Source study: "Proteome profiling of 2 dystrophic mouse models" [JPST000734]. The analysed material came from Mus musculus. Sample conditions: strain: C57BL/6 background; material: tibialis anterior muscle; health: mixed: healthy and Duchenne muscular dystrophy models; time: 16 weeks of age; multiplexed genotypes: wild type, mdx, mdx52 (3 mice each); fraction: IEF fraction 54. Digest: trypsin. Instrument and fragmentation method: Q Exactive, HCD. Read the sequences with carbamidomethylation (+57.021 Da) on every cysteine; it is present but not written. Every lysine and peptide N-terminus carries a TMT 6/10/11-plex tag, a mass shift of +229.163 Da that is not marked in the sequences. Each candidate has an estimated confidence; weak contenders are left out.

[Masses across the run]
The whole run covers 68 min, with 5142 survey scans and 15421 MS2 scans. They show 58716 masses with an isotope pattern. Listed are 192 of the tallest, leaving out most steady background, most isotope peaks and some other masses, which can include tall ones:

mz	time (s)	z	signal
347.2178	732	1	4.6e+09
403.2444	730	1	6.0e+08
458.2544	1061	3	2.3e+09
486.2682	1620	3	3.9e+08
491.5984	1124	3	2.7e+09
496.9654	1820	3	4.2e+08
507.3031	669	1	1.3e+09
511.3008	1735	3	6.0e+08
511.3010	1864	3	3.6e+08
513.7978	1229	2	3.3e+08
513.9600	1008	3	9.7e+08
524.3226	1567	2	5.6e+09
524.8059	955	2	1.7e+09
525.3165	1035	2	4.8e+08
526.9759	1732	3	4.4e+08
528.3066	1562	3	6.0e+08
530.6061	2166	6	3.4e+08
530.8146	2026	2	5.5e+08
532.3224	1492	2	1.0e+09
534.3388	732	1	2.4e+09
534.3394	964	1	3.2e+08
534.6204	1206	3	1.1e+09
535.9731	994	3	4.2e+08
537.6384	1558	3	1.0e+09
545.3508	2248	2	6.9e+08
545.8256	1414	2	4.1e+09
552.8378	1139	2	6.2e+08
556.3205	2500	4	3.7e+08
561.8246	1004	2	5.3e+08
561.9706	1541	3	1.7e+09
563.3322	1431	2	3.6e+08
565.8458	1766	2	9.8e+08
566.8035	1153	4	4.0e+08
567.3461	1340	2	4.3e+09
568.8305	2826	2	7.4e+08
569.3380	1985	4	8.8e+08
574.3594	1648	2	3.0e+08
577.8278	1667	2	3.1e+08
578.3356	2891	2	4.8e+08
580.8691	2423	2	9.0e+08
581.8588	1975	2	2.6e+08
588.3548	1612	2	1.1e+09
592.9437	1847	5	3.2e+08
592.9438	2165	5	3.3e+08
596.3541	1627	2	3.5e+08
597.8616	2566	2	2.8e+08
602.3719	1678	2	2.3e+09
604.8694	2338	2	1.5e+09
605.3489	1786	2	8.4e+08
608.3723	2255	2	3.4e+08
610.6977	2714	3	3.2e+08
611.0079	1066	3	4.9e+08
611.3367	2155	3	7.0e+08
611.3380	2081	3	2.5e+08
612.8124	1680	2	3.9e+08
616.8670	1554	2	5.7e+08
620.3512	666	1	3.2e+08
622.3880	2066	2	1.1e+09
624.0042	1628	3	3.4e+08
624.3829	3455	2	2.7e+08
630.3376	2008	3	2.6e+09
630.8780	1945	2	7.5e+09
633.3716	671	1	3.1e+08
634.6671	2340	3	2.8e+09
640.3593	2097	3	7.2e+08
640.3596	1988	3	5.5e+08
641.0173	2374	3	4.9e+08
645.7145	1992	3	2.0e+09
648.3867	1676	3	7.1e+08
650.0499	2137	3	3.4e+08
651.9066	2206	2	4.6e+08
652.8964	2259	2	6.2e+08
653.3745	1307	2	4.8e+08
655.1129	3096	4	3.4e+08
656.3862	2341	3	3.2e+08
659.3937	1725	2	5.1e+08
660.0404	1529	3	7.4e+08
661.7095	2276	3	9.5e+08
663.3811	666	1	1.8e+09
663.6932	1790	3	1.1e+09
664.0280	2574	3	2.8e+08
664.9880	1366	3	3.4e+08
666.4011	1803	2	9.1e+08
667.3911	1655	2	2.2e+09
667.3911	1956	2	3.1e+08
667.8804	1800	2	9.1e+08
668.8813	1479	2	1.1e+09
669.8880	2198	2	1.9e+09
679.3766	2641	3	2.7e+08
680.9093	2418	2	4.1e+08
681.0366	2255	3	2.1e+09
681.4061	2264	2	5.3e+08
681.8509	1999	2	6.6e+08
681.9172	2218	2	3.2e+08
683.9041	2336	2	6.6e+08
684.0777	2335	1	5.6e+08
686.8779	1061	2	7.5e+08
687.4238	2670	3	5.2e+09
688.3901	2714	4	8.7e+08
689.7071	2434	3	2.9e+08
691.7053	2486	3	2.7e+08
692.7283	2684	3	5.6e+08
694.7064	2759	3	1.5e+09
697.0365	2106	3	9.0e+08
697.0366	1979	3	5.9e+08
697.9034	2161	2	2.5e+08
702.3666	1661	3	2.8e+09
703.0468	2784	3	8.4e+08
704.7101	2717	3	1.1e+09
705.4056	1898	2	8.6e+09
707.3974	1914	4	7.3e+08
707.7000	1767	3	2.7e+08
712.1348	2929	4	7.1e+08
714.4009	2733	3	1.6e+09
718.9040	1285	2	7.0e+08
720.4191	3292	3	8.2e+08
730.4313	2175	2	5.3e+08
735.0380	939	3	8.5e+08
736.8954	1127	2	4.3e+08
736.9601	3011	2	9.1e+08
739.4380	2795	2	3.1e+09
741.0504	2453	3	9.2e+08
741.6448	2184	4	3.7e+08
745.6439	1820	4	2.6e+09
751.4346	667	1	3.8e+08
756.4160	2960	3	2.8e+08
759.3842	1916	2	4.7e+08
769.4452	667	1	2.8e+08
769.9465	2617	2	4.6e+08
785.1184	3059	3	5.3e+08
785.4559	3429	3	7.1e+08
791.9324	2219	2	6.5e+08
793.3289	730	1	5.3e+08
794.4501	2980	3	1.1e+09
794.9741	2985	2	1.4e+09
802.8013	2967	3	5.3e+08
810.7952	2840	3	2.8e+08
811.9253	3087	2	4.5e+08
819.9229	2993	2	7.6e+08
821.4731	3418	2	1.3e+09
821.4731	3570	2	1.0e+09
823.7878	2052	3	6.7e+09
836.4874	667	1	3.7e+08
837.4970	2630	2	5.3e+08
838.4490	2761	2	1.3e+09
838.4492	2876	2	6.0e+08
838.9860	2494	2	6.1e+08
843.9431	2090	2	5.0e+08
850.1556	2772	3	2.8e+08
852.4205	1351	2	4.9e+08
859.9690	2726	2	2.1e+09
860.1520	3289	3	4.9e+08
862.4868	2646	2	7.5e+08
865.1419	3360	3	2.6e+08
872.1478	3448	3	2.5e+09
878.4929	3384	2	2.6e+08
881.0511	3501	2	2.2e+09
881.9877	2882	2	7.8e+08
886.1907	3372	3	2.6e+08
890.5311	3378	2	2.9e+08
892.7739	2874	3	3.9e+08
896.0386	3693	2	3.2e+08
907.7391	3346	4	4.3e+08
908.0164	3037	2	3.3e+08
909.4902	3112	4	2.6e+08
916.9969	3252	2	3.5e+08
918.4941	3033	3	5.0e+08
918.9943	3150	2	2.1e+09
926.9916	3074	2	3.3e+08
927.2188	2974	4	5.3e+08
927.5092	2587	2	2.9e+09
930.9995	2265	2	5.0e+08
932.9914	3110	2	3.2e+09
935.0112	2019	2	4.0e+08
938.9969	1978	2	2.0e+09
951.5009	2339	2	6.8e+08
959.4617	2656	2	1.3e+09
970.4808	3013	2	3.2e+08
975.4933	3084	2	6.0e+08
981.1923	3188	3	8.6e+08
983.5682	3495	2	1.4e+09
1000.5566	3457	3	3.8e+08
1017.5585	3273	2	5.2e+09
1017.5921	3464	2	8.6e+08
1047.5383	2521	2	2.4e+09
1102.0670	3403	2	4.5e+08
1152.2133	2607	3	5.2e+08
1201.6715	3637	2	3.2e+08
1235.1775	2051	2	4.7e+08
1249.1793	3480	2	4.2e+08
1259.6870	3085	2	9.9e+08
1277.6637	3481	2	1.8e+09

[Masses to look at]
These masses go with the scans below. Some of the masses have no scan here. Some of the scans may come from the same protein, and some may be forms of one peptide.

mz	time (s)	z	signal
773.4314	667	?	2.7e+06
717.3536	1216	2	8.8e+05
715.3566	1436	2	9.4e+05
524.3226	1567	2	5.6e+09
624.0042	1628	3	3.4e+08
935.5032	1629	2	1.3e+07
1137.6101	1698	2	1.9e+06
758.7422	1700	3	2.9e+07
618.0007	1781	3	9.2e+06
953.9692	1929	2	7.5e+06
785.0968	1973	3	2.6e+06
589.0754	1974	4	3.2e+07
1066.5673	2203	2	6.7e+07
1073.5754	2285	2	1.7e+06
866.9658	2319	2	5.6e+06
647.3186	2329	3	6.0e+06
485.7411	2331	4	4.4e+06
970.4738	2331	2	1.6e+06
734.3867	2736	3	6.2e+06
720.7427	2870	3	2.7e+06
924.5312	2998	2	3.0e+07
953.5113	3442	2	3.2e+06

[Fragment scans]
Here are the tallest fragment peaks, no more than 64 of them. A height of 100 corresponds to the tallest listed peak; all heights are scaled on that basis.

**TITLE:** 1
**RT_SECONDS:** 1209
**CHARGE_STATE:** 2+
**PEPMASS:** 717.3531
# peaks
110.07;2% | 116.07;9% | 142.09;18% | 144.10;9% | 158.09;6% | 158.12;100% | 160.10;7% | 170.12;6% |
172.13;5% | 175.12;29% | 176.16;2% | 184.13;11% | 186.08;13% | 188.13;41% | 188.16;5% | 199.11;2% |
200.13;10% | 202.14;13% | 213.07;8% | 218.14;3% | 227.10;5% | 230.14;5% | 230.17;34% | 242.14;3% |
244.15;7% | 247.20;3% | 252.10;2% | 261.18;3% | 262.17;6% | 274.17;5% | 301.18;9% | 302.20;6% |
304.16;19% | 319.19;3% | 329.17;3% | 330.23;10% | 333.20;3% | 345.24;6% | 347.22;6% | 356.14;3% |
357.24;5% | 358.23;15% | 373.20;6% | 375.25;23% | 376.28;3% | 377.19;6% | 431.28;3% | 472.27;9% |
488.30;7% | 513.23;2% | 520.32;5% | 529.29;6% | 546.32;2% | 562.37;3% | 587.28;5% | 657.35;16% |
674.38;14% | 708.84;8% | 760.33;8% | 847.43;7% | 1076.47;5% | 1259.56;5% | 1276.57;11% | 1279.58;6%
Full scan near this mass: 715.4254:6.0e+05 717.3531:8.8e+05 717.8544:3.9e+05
ID: QNGQW[+3.9949]GPEER (90%)
Source protein: Galectin-9 (Lgals9, O08573)
Identified fragments: y1 175.12, y2 304.16, y5 587.28, y9 1076.47, b1 358.23, b2 472.27, b3 529.29, b4 657.35, b5 847.43, y1-NH3 158.09, y4-NH3 513.23, y6-NH3 760.33, a1 330.23, prec-NH3²⁺ 708.84, PEE internal 356.14, whole tag 230.17

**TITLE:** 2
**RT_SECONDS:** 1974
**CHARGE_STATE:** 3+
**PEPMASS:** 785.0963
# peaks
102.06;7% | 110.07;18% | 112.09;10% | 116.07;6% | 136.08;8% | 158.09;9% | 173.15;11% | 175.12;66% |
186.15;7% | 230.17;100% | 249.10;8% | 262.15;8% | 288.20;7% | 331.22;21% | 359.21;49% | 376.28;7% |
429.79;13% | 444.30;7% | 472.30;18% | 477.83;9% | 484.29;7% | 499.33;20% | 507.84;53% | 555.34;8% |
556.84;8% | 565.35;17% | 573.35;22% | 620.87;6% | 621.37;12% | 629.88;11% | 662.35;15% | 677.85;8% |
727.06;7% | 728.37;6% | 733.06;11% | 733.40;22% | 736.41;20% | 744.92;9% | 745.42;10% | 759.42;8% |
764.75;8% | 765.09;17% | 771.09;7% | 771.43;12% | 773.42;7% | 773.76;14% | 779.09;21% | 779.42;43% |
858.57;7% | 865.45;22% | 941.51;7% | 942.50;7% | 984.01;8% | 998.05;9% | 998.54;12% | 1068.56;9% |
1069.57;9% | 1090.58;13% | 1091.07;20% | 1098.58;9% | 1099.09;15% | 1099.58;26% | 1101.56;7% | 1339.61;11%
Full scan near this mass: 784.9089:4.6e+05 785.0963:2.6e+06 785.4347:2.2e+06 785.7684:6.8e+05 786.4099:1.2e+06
ID: ELTYQ[+0.9840]TEEDRKNVLR (99%)
Source protein: Myosin-1 (Myh1, Q5SX40) (or a close relative)
Identified fragments: y1 175.12, y2 288.20, y5 858.57, y5²⁺ 429.79, y6²⁺ 507.84, y7²⁺ 565.35, y8²⁺ 629.88, y10²⁺ 744.92, y14²⁺ 998.05, b1 359.21, b2 472.30, b3 573.35, b4 736.41, b5 865.45, b9 1339.61, b12²⁺ 984.01, y1-NH3 158.09, y4-NH3 484.29, y6-NH3²⁺ 499.33, y7-NH3²⁺ 556.84, y8-H2O²⁺ 620.87, y8-NH3²⁺ 621.37, b3-H2O 555.34, a1 331.22, a2 444.30, prec-H2O³⁺ 779.09, prec-NH3³⁺ 779.42, imm(E) 102.06, imm(R-NH3) 112.09, imm(Y) 136.08, whole tag 230.17, y10²⁺ M+1 745.42, y14²⁺ M+1 998.54

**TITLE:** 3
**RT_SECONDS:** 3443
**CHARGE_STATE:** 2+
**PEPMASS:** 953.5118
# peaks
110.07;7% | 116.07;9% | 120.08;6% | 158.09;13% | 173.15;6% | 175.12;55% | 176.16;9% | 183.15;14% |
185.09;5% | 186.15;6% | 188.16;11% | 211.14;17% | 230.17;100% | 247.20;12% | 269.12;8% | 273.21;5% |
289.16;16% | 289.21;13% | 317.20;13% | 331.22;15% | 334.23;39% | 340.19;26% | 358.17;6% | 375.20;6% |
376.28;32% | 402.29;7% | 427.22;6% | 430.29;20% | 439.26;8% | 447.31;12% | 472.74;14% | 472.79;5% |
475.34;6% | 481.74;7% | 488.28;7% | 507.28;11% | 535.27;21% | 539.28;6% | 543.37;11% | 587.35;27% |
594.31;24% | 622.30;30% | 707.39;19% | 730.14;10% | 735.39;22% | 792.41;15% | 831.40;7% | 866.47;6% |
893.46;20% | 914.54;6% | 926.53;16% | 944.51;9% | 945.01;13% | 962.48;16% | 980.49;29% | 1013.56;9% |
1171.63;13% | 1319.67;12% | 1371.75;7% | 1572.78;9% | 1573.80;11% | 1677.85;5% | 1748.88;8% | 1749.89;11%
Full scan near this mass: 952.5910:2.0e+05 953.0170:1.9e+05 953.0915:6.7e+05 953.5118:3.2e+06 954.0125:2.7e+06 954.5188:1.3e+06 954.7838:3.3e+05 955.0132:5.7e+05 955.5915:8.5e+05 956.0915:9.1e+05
ID: SW[+31.9898]SLGTSPLEVLAER (90%)
Source protein: [F-actin]-monooxygenase MICAL3 (Mical3, Q8CJ19)
Identified fragments: y1 175.12, y3 375.20, y4 488.28, y5 587.35, y8 926.53, y9 1013.56, y11 1171.63, y13 1371.75, b1 317.20, b2 535.27, b3 622.30, b4 735.39, b5 792.41, b6 893.46, b7 980.49, b10 1319.67, y1-NH3 158.09, y3-NH3 358.17, y14-NH3 1572.78, b7-H2O 962.48, a1 289.21, a3 594.31, a4 707.39, prec-H2O²⁺ 944.51, PL-CO internal 183.15, SP internal 185.09, PL internal 211.14, PLE internal 340.19, SPLE internal 427.22, PLEV internal 439.26, whole tag 230.17, prec-H2O²⁺ M+1 945.01, y14-NH3 M+1 1573.80

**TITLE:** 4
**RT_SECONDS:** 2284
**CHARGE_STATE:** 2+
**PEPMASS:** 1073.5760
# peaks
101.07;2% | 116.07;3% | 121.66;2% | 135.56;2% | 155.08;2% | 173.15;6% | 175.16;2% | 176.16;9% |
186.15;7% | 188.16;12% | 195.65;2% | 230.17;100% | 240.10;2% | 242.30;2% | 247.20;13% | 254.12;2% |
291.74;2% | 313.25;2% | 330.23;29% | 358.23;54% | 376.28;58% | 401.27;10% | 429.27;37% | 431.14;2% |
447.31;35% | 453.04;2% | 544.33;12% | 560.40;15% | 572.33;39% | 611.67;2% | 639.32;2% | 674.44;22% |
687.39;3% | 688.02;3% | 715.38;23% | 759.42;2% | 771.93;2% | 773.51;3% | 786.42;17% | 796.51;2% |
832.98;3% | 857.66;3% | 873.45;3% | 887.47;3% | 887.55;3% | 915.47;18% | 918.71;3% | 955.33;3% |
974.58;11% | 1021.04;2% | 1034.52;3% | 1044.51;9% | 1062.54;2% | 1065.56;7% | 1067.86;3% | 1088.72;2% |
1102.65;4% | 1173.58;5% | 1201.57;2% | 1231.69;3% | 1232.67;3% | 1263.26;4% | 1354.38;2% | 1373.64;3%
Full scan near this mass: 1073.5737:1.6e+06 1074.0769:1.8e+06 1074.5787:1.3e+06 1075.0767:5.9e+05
ID: QAE[+14.0157]E[+14.0157]AEEQSNVNLAK (90%)
Source protein: Myosin-1 (Myh1, Q5SX40) (or a close relative)
Identified fragments: y1 376.28, y2 447.31, y3 560.40, y4 674.44, y5 773.51, y6 887.55, y7 974.58, y8 1102.65, y9 1231.69, b1 358.23, b2 429.27, b3 572.33, b4 715.38, b5 786.42, b6 915.47, b7 1044.51, b10 1373.64, a1 330.23, a2 401.27, a3 544.33, a4 687.39, a6 887.47, imm(Q) 101.07, whole tag 230.17

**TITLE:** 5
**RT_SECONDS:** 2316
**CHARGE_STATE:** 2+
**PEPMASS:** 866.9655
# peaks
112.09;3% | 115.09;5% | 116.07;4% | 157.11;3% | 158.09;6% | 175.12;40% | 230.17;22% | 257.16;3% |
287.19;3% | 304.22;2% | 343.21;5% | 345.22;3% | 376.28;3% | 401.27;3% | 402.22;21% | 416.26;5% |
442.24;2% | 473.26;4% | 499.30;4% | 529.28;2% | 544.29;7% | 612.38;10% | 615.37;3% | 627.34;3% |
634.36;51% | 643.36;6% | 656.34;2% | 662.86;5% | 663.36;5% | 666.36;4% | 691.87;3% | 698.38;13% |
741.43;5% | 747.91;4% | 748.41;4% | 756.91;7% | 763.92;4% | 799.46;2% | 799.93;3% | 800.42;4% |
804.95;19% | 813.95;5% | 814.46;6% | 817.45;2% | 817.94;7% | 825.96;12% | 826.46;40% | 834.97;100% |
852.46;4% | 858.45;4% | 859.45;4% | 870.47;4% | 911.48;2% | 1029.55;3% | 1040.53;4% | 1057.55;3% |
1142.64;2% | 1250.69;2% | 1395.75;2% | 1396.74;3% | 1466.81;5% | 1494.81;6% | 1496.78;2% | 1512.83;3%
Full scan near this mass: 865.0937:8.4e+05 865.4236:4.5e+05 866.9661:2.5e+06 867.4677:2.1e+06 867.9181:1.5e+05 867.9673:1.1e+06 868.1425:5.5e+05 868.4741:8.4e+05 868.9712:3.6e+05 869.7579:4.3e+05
ID: GDAAVREELM[+15.9949]AAVR (99%)
Source protein: 26S proteasome non-ATPase regulatory subunit 6 (Psmd6, Q99JI4)
Identified fragments: y1 175.12, y3 345.22, y4 416.26, y12²⁺ 666.36, b1 287.19, b2 402.22, b3 473.26, b4 544.29, b5 643.36, b6 799.46, b8 1057.55, b8²⁺ 529.28, y1-H2O 157.11, y1-NH3 158.09, y2-NH3 257.16, y5-CH4SO 499.30, y6-CH4SO 612.38, y7-CH4SO 741.43, y8-CH4SO 870.47, y12-CH4SO²⁺ 634.36, b7-NH3 911.48, b8-NH3 1040.53, b12-CH4SO 1395.75, b13-CH4SO 1494.81, a5 615.37, a8 1029.55, prec-CH4SO²⁺ 834.97, prec-NH3²⁺ 858.45, imm(R-NH3) 112.09, whole tag 230.17, b12-CH4SO M+1 1396.74

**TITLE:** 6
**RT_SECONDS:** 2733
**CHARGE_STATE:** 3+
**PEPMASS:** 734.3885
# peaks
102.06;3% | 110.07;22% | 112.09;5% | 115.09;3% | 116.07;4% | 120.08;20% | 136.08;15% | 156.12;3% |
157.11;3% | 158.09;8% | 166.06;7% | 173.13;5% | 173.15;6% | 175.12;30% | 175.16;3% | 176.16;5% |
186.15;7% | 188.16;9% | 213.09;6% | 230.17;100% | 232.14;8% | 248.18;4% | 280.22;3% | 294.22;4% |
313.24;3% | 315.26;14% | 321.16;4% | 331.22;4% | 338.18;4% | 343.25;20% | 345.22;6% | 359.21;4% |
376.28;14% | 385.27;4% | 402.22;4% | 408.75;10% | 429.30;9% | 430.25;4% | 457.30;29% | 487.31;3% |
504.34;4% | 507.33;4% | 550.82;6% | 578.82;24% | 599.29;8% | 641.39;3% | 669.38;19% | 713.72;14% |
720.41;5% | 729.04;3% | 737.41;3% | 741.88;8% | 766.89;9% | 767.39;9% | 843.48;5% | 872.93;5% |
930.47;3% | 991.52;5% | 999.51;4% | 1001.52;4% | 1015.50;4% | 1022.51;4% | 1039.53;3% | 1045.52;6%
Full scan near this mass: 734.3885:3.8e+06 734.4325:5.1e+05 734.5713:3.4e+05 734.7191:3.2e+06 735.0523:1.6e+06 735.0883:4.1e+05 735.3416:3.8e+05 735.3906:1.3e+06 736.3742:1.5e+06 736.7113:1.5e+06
ID: LNPDFNDAKENFYR (99%)
Source protein: Protein arginine N-methyltransferase 9 (Prmt9, Q3U3W5)
Identified fragments: y1 175.12, y2 338.18, y4 599.29, y7²⁺ 578.82, y10²⁺ 766.89, y12²⁺ 872.93, b1 343.25, b2 457.30, b4 669.38, b7 1045.52, b9²⁺ 737.41, y1-H2O 157.11, y1-NH3 158.09, y2-NH3 321.16, a1 315.26, a2 429.30, imm(E) 102.06, imm(R-NH3) 112.09, imm(F) 120.08, imm(Y) 136.08, whole tag 230.17, y10²⁺ M+1 767.39

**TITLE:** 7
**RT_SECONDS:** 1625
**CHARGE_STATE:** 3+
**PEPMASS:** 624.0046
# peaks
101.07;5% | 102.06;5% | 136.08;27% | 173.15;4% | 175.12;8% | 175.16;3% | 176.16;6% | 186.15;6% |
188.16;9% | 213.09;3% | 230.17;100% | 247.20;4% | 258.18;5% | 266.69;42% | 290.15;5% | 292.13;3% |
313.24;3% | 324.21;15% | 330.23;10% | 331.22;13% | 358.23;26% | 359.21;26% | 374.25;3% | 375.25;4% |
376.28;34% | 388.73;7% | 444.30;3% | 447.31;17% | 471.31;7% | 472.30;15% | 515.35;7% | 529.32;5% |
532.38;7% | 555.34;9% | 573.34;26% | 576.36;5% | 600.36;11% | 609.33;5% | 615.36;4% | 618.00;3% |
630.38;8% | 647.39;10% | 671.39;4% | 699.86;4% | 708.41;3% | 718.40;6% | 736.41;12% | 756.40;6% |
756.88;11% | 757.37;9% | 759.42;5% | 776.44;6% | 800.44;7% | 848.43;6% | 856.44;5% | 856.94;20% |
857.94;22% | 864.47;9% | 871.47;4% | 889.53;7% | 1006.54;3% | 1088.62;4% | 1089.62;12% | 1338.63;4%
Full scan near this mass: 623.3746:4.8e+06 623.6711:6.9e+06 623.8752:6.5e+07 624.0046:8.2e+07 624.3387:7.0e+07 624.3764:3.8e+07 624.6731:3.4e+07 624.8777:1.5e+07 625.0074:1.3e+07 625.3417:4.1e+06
Against scan 2, the neutral mass is about 483.28 Da lighter. The peaks in common include that scan's b1, b2, b3 and b4. Moved by the same mass, divided by the ion's charge: scan 2's y14²⁺ to 756.40 (y10²⁺ here).
ID: ELTYQTEEDRK (99%)
Source protein: Myosin-1 (Myh1, Q5SX40) (or a close relative)
Identified fragments: y1 376.28, y2 532.38, y2²⁺ 266.69, y3²⁺ 324.21, y4²⁺ 388.73, y6 1006.54, y9²⁺ 699.86, y10²⁺ 756.40, b1 359.21, b2 472.30, b3 573.34, b4 736.41, b5 864.47, b9 1338.63, y2-NH3 515.35, y2-NH3²⁺ 258.18, y3-NH3 630.38, y4-NH3 759.42, b3-H2O 555.34, b4-H2O 718.40, a1 331.22, a2 444.30, a4 708.41, prec-H2O³⁺ 618.00, YQ internal 292.13, imm(Q) 101.07, imm(E) 102.06, imm(Y) 136.08, whole tag 230.17

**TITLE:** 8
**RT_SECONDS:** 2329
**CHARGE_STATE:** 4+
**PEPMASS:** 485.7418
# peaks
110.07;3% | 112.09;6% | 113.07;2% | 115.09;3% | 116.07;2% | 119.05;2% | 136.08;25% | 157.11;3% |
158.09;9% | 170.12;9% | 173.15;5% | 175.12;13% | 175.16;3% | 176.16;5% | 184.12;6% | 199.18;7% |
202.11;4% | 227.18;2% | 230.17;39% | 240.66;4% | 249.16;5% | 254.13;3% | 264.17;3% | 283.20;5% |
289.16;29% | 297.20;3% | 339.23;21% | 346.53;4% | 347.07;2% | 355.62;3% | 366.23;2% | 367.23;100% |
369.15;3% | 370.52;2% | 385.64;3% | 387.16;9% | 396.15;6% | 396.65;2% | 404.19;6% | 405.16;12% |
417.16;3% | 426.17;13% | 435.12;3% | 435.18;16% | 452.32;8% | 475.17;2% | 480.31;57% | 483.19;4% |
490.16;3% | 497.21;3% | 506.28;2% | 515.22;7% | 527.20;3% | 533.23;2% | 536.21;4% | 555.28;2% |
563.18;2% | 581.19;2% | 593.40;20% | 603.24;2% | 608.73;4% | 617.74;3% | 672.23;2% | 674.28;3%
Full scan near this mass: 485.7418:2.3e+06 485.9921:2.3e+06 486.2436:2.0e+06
ID: HILIYSDVAQEDGGR with a calcium ion in place of two protons (+37.947 Da) (unlocalised) (90%)
Source protein: Myosin-binding protein C, fast-type (Mybpc2, Q5XKE0)
Identified fragments: y1 175.12, y3 289.16, y4 404.19, y5 533.23, y10²⁺ 536.21, y11²⁺ 617.74, y12²⁺ 674.28, b1 367.23, b1²⁺ 184.12, b2 480.31, b2²⁺ 240.66, b3 593.40, b3²⁺ 297.20, b7²⁺ 555.28, y1-H2O 157.11, y1-NH3 158.09, y4-NH3 387.16, y5-H2O 515.22, y10-H2O²⁺ 527.20, y11-H2O²⁺ 608.73, a1 339.23, a2 452.32, IL-CO internal 199.18, IL internal 227.18, imm(H) 110.07, imm(R-NH3) 112.09, imm(Y) 136.08, whole tag 230.17

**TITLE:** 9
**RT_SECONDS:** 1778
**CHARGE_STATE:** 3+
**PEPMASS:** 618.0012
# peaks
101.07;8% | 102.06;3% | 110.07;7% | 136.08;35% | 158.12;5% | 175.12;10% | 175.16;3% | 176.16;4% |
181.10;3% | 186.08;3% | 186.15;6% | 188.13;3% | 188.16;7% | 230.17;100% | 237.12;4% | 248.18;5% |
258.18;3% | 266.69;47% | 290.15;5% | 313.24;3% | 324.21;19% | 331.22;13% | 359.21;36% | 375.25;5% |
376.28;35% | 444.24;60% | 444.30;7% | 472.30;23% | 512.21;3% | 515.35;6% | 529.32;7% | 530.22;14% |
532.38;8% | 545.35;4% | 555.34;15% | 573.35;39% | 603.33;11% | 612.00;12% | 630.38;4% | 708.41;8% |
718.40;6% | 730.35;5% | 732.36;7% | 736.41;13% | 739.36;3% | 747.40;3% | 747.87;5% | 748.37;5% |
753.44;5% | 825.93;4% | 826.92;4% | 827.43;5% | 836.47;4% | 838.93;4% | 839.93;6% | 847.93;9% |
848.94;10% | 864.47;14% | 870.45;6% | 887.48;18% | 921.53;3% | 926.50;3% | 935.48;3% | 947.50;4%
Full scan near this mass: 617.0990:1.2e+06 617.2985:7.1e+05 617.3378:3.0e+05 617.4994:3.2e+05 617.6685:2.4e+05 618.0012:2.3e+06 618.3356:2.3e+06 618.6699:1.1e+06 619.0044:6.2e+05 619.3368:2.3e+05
ID: ELTYQTE[-18.0106]EDRK (45%) / ELTYQTEE[-18.0106]DRK (40%) / something else (15%)
The fragments leave the site open.
Source protein: Myosin-1 (Myh1, Q5SX40) (or a close relative)
Identified fragments (best match): y1 376.28, y2 532.38, y2²⁺ 266.69, y3²⁺ 324.21, y5 887.48, y5²⁺ 444.24, y10²⁺ 747.40, b1 359.21, b2 472.30, b3 573.35, b4 736.41, b5 864.47, y2-NH3 515.35, y2-NH3²⁺ 258.18, y3-NH3 630.38, y5-NH3 870.45, b3-H2O 555.34, b4-H2O 718.40, b6-H2O 947.50, b10-NH3²⁺ 730.35, a1 331.22, a2 444.30, a3 545.35, a4 708.41, a5 836.47, prec-H2O³⁺ 612.00, prec²⁺ 926.50, E[-18.0106]EDR internal 512.21, imm(Q) 101.07, imm(E) 102.06, imm(Y) 136.08, whole tag 230.17

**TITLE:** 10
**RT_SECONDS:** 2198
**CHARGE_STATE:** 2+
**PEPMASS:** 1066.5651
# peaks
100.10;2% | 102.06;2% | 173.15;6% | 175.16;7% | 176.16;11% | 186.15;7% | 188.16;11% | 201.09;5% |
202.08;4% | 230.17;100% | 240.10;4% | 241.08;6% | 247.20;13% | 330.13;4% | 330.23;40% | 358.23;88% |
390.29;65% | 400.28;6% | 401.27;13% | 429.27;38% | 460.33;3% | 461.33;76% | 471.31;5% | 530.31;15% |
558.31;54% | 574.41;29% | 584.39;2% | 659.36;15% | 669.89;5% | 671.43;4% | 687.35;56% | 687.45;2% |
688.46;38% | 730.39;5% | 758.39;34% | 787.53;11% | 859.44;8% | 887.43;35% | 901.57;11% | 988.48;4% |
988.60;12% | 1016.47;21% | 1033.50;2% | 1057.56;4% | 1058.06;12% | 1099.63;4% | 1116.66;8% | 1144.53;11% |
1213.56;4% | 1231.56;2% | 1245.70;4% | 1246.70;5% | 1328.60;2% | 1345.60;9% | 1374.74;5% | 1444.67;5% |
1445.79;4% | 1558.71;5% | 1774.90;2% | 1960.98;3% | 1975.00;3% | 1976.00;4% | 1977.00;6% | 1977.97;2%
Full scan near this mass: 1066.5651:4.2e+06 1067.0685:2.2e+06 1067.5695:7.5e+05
ID: no reliable match

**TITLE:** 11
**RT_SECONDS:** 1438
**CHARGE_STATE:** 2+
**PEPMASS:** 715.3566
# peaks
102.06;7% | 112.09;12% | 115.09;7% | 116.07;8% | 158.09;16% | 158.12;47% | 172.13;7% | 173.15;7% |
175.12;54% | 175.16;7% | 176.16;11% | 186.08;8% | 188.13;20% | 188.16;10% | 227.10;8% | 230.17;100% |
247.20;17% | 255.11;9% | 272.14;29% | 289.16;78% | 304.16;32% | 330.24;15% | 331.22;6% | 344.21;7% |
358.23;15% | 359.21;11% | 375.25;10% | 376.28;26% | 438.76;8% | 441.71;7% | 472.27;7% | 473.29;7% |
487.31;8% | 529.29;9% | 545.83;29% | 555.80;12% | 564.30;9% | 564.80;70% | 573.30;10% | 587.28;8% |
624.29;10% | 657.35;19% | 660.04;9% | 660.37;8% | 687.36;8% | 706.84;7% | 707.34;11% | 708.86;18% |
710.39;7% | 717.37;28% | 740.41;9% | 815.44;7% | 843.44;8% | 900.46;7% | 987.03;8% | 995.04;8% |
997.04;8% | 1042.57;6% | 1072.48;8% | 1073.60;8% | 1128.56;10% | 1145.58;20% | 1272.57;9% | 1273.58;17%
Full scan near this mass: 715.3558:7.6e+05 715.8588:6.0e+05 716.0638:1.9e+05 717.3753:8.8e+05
Relative to scan 1, the neutral mass is about 3.99 Da lighter. Shared peaks include scan 1's b1, b2, b3, b4, y1, y2 and y5. Shifted by that mass: that scan's b5 to 843.44, y9 to 1072.48.
ID: QNGQWGPEER (99%)
Source protein: Galectin-9 (Lgals9, O08573)
Identified fragments: y1 175.12, y2 304.16, y5 587.28, y9 1072.48, b1 358.23, b2 472.27, b3 529.29, b4 657.35, b5 843.44, b6 900.46, y1-NH3 158.09, a1 330.24, a5 815.44, prec-NH3²⁺ 706.84, imm(E) 102.06, imm(R-NH3) 112.09, whole tag 230.17, prec-NH3²⁺ M+1 707.34

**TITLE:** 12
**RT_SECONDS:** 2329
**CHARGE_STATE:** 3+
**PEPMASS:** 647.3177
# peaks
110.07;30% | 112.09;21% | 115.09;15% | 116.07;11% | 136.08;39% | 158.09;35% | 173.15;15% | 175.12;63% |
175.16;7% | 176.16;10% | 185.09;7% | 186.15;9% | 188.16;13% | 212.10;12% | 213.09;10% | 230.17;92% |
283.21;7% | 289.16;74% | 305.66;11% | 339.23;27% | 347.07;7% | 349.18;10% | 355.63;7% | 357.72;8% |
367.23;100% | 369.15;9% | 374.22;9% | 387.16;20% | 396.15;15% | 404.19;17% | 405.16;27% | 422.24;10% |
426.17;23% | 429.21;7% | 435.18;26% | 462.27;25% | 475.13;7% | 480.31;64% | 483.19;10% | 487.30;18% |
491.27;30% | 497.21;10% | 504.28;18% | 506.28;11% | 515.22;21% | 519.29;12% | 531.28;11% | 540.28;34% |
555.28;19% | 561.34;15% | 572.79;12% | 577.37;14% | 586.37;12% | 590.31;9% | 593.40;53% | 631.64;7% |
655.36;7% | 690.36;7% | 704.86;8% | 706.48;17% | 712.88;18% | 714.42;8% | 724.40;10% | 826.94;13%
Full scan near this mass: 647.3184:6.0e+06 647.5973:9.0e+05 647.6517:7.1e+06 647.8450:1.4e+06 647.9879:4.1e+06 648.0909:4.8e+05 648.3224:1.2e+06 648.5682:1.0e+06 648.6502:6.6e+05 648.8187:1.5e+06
The same neutral mass as scan 8, in a different charge state and at about the same time. Recurring here: scan 8's b1, b2, b3, b7²⁺, y1, y3 and y4.
ID: HILIYSDVAQEDGGR, carrying a calcium ion in place of two protons (+37.947 Da) at an undetermined site (90%)
Source protein: Myosin-binding protein C, fast-type (Mybpc2, Q5XKE0)
Identified fragments: y1 175.12, y3 289.16, y4 404.19, b1 367.23, b2 480.31, b3 593.40, b4 706.48, b7²⁺ 555.28, y1-NH3 158.09, y4-NH3 387.16, y5-H2O 515.22, a1 339.23, imm(H) 110.07, imm(R-NH3) 112.09, imm(Y) 136.08, whole tag 230.17

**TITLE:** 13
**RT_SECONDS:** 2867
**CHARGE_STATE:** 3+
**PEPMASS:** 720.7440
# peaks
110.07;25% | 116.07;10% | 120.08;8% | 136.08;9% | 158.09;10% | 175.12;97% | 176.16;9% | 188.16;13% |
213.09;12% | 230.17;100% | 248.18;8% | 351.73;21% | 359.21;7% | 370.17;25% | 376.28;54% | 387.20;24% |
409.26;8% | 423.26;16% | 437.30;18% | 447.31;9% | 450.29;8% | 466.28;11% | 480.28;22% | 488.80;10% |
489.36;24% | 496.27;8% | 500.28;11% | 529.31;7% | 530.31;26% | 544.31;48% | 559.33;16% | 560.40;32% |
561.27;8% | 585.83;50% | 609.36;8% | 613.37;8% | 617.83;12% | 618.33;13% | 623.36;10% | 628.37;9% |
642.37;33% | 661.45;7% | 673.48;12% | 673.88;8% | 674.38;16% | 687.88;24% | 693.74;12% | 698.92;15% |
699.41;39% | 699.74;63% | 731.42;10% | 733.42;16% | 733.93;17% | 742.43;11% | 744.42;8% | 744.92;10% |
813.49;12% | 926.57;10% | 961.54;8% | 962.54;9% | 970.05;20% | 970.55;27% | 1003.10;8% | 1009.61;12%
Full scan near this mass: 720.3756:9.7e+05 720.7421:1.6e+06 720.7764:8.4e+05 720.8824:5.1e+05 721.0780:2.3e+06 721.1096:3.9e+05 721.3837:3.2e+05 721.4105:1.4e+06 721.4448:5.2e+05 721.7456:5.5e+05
ID: EKENQM[+15.9949]LLSLLPDR (99%)
Source protein: N6-Methyl-AMP deaminase (Mapda, Q80SY6)
Identified fragments: y1 175.12, y3 387.20, y4 500.28, y5 613.37, y7 813.49, y8 926.57, b1 359.21, b3²⁺ 423.26, b4²⁺ 480.28, b5²⁺ 544.31, b6²⁺ 617.83, b7²⁺ 674.38, y1-NH3 158.09, y3-NH3 370.17, y9-CH4SO 1009.61, prec-CH4SO³⁺ 699.41, whole tag 230.17, b6²⁺ M+1 618.33, prec-CH4SO³⁺ M+1 699.74

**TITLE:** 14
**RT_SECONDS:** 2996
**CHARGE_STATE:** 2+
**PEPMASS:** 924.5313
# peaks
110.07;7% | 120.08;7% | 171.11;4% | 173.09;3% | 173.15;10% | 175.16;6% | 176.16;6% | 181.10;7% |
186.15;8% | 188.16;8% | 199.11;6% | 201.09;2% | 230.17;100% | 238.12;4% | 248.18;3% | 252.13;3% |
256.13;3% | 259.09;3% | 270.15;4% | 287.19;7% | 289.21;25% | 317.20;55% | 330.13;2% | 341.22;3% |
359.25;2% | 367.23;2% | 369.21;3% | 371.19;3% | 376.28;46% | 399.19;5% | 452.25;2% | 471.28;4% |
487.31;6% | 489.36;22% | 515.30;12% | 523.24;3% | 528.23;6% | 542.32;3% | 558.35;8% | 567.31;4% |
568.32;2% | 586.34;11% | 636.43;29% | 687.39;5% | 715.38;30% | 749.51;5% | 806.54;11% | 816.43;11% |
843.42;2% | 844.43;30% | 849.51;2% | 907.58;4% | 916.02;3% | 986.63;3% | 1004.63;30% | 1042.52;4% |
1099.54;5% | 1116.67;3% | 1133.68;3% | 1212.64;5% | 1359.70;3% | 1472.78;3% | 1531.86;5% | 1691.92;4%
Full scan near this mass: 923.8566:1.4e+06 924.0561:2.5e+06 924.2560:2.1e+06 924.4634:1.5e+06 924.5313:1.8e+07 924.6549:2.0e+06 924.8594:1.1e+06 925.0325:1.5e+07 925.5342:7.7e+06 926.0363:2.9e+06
ID: SPTAEEPTGIFLK (99%)
Source protein: Myosin-binding protein C, fast-type (Mybpc2, Q5XKE0)
Identified fragments: y1 376.28, y2 489.36, y3 636.43, y4 749.51, y5 806.54, y6 907.58, y7 1004.63, y8 1133.68, y12 1531.86, b1 317.20, b3 515.30, b4 586.34, b5 715.38, b6 844.43, b8 1042.52, b9 1099.54, b10 1212.64, b11 1359.70, b12 1472.78, y1-NH3 359.25, y7-H2O 986.63, b4-H2O 568.32, a1 289.21, a3 487.31, a4 558.35, a5 687.39, a6 816.43, prec-NH3²⁺ 916.02, GI internal 171.11, TA internal 173.09, PT-H2O internal 181.10, PT internal 199.11, AE internal 201.09, PTG-H2O internal 238.12, PTA-H2O internal 252.13, PTG internal 256.13, EE internal 259.09, PTA internal 270.15, AEE internal 330.13, PTGI internal 369.21, PTAE internal 399.19, PTAEE internal 528.23, imm(F) 120.08, whole tag 230.17

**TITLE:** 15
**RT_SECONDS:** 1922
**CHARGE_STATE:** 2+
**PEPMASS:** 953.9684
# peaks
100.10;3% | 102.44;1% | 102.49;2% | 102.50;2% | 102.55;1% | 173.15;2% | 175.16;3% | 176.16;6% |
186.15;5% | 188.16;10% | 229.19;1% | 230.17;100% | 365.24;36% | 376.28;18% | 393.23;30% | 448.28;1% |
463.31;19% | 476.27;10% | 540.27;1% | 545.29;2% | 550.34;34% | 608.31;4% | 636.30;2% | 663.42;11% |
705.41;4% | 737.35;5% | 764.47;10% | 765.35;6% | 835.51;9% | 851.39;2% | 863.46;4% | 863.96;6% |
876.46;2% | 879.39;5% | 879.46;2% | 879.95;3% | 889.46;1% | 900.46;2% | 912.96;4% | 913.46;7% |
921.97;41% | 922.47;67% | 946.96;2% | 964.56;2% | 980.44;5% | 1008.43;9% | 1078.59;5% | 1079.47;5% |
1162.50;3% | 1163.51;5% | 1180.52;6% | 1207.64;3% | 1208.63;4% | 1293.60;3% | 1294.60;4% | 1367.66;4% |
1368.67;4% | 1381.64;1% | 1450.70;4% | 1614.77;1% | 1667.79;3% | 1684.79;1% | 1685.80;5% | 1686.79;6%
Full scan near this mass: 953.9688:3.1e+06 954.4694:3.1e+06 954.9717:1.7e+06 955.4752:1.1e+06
ID: YM[+15.9949]CENQ[+0.9840]ATISSK (90%) / YM[+15.9949]CEN[+0.9840]QATISSK (5%)
The fragments leave the site open.
Source protein: Albumin (Alb, P07724)
Identified fragments (best match): y1 376.28, y2 463.31, y3 550.34, y4 663.42, y5 764.47, y6 835.51, y7 964.56, y8 1078.59, y9 1207.64, b1 393.23, b2 540.27, y11-CH4SO 1450.70, b2-CH4SO 476.27, b3-CH4SO 636.30, b4-CH4SO 765.35, b5-CH4SO 879.39, b6-CH4SO 1008.43, b7-CH4SO 1079.47, b8-CH4SO 1180.52, b9-CH4SO 1293.60, a1 365.24, prec-CH4SO²⁺ 921.97, whole tag 230.17, prec-CH4SO²⁺ M+1 922.47, y9 M+1 1208.63, b9-CH4SO M+1 1294.60

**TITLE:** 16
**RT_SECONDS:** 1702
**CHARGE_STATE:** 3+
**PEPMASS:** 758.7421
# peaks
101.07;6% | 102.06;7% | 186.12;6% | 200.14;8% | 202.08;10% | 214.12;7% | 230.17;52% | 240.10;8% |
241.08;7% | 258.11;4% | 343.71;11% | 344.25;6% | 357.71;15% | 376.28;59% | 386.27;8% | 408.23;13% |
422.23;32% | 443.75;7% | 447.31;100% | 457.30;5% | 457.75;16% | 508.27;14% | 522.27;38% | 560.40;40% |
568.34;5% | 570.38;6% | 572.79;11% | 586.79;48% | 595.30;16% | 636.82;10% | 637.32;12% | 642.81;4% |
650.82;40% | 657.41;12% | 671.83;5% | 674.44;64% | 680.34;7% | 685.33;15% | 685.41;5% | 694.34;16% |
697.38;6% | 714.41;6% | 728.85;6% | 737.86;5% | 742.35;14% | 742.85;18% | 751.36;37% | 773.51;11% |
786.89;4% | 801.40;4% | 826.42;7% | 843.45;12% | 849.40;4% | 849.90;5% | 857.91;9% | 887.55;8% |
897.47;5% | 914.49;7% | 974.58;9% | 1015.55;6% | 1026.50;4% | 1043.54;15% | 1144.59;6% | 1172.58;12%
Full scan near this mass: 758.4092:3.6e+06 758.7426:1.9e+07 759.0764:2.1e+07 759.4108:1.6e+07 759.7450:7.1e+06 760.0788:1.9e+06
Relative to scan 4, the neutral mass is about 128.07 Da heavier. Shared peaks include scan 4's y1, y2, y3, y4, y5, y6 and y7. Moved by the same mass: that scan's b4 to 843.45 (b5 here), b5 to 914.49 (b6 here), b6 to 1043.54 (b7 here), b7 to 1172.58 (b8 here).
ID: RQAEEAEEQSNVNLAK (99%)
Source protein: Myosin-1 (Myh1, Q5SX40) (or a close relative)
Identified fragments: y1 376.28, y2 447.31, y3 560.40, y4 674.44, y5 773.51, y6 887.55, y7 974.58, b1 386.27, b4 714.41, b4²⁺ 357.71, b5 843.45, b5²⁺ 422.23, b6 914.49, b6²⁺ 457.75, b7 1043.54, b7²⁺ 522.27, b8 1172.58, b8²⁺ 586.79, b9²⁺ 650.82, b10²⁺ 694.34, b11²⁺ 751.36, b13²⁺ 857.91, y4-NH3 657.41, b3-NH3 568.34, b4-NH3 697.38, b5-NH3 826.42, b6-NH3 897.47, b7-NH3 1026.50, b10-H2O²⁺ 685.33, b11-H2O²⁺ 742.35, b11-NH3²⁺ 742.85, b13-NH3²⁺ 849.40, a7 1015.55, a8 1144.59, NV-CO internal 186.12, SN internal 202.08, NV internal 214.12, EQ-H2O internal 240.10, EQ internal 258.11, imm(Q) 101.07, imm(E) 102.06, whole tag 230.17, b13-NH3²⁺ M+1 849.90

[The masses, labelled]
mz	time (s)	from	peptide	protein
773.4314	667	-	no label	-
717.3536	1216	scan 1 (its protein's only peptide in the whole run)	QNGQW[+3.9949]GPEER	Lgals9 (rests on one peptide)
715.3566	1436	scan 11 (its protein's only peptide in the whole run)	QNGQWGPEER	Lgals9 (rests on one peptide)
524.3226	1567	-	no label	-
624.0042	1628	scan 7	ELTYQTEEDRK	Myh1 (or a close relative)
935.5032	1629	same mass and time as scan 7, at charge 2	ELTYQTEEDRK	Myh1 (or a close relative)
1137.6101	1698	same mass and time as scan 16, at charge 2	RQAEEAEEQSNVNLAK	Myh1 (or a close relative)
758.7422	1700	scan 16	RQAEEAEEQSNVNLAK	Myh1 (or a close relative)
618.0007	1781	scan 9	ELTYQTE[-18.0106]EDRK (site uncertain)	Myh1 (or a close relative)
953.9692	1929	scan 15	YM[+15.9949]CENQ[+0.9840]ATISSK (site uncertain)	Alb
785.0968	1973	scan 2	ELTYQ[+0.9840]TEEDRKNVLR	Myh1 (or a close relative)
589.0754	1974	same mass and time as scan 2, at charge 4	ELTYQ[+0.9840]TEEDRKNVLR	Myh1 (or a close relative)
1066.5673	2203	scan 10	no label	-
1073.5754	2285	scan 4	QAE[+14.0157]E[+14.0157]AEEQSNVNLAK	Myh1 (or a close relative)
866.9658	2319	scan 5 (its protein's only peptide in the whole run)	GDAAVREELM[+15.9949]AAVR	Psmd6 (rests on one peptide)
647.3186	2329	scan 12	HILIYSDVAQEDGGR plus a calcium ion in place of two protons (+37.947 Da), site not determined	Mybpc2
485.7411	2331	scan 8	HILIYSDVAQEDGGR with a calcium ion in place of two protons (+37.947 Da); the site is not settled	Mybpc2
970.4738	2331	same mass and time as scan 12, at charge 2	HILIYSDVAQEDGGR with a calcium ion in place of two protons (+37.947 Da) (unlocalised)	Mybpc2
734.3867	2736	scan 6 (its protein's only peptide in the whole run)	LNPDFNDAKENFYR	Prmt9 (rests on one peptide)
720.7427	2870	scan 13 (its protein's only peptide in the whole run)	EKENQM[+15.9949]LLSLLPDR	Mapda (rests on one peptide)
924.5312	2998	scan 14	SPTAEEPTGIFLK	Mybpc2
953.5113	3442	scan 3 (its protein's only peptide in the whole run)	SW[+31.9898]SLGTSPLEVLAER	Mical3 (rests on one peptide)

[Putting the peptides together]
- Scans 2, 4, 7, 9 and 16: 4 peptides of Myosin-1 (Myh1, Q5SX40). These scans cover residues 1856-1870 and 1887-1902 of its 1942 residues. Each could also come from a close relative.
- Scans 8, 12 and 14: 2 peptides of Myosin-binding protein C, fast-type (Mybpc2, Q5XKE0). These scans cover residues 40-52 and 399-413 of its 1136 residues.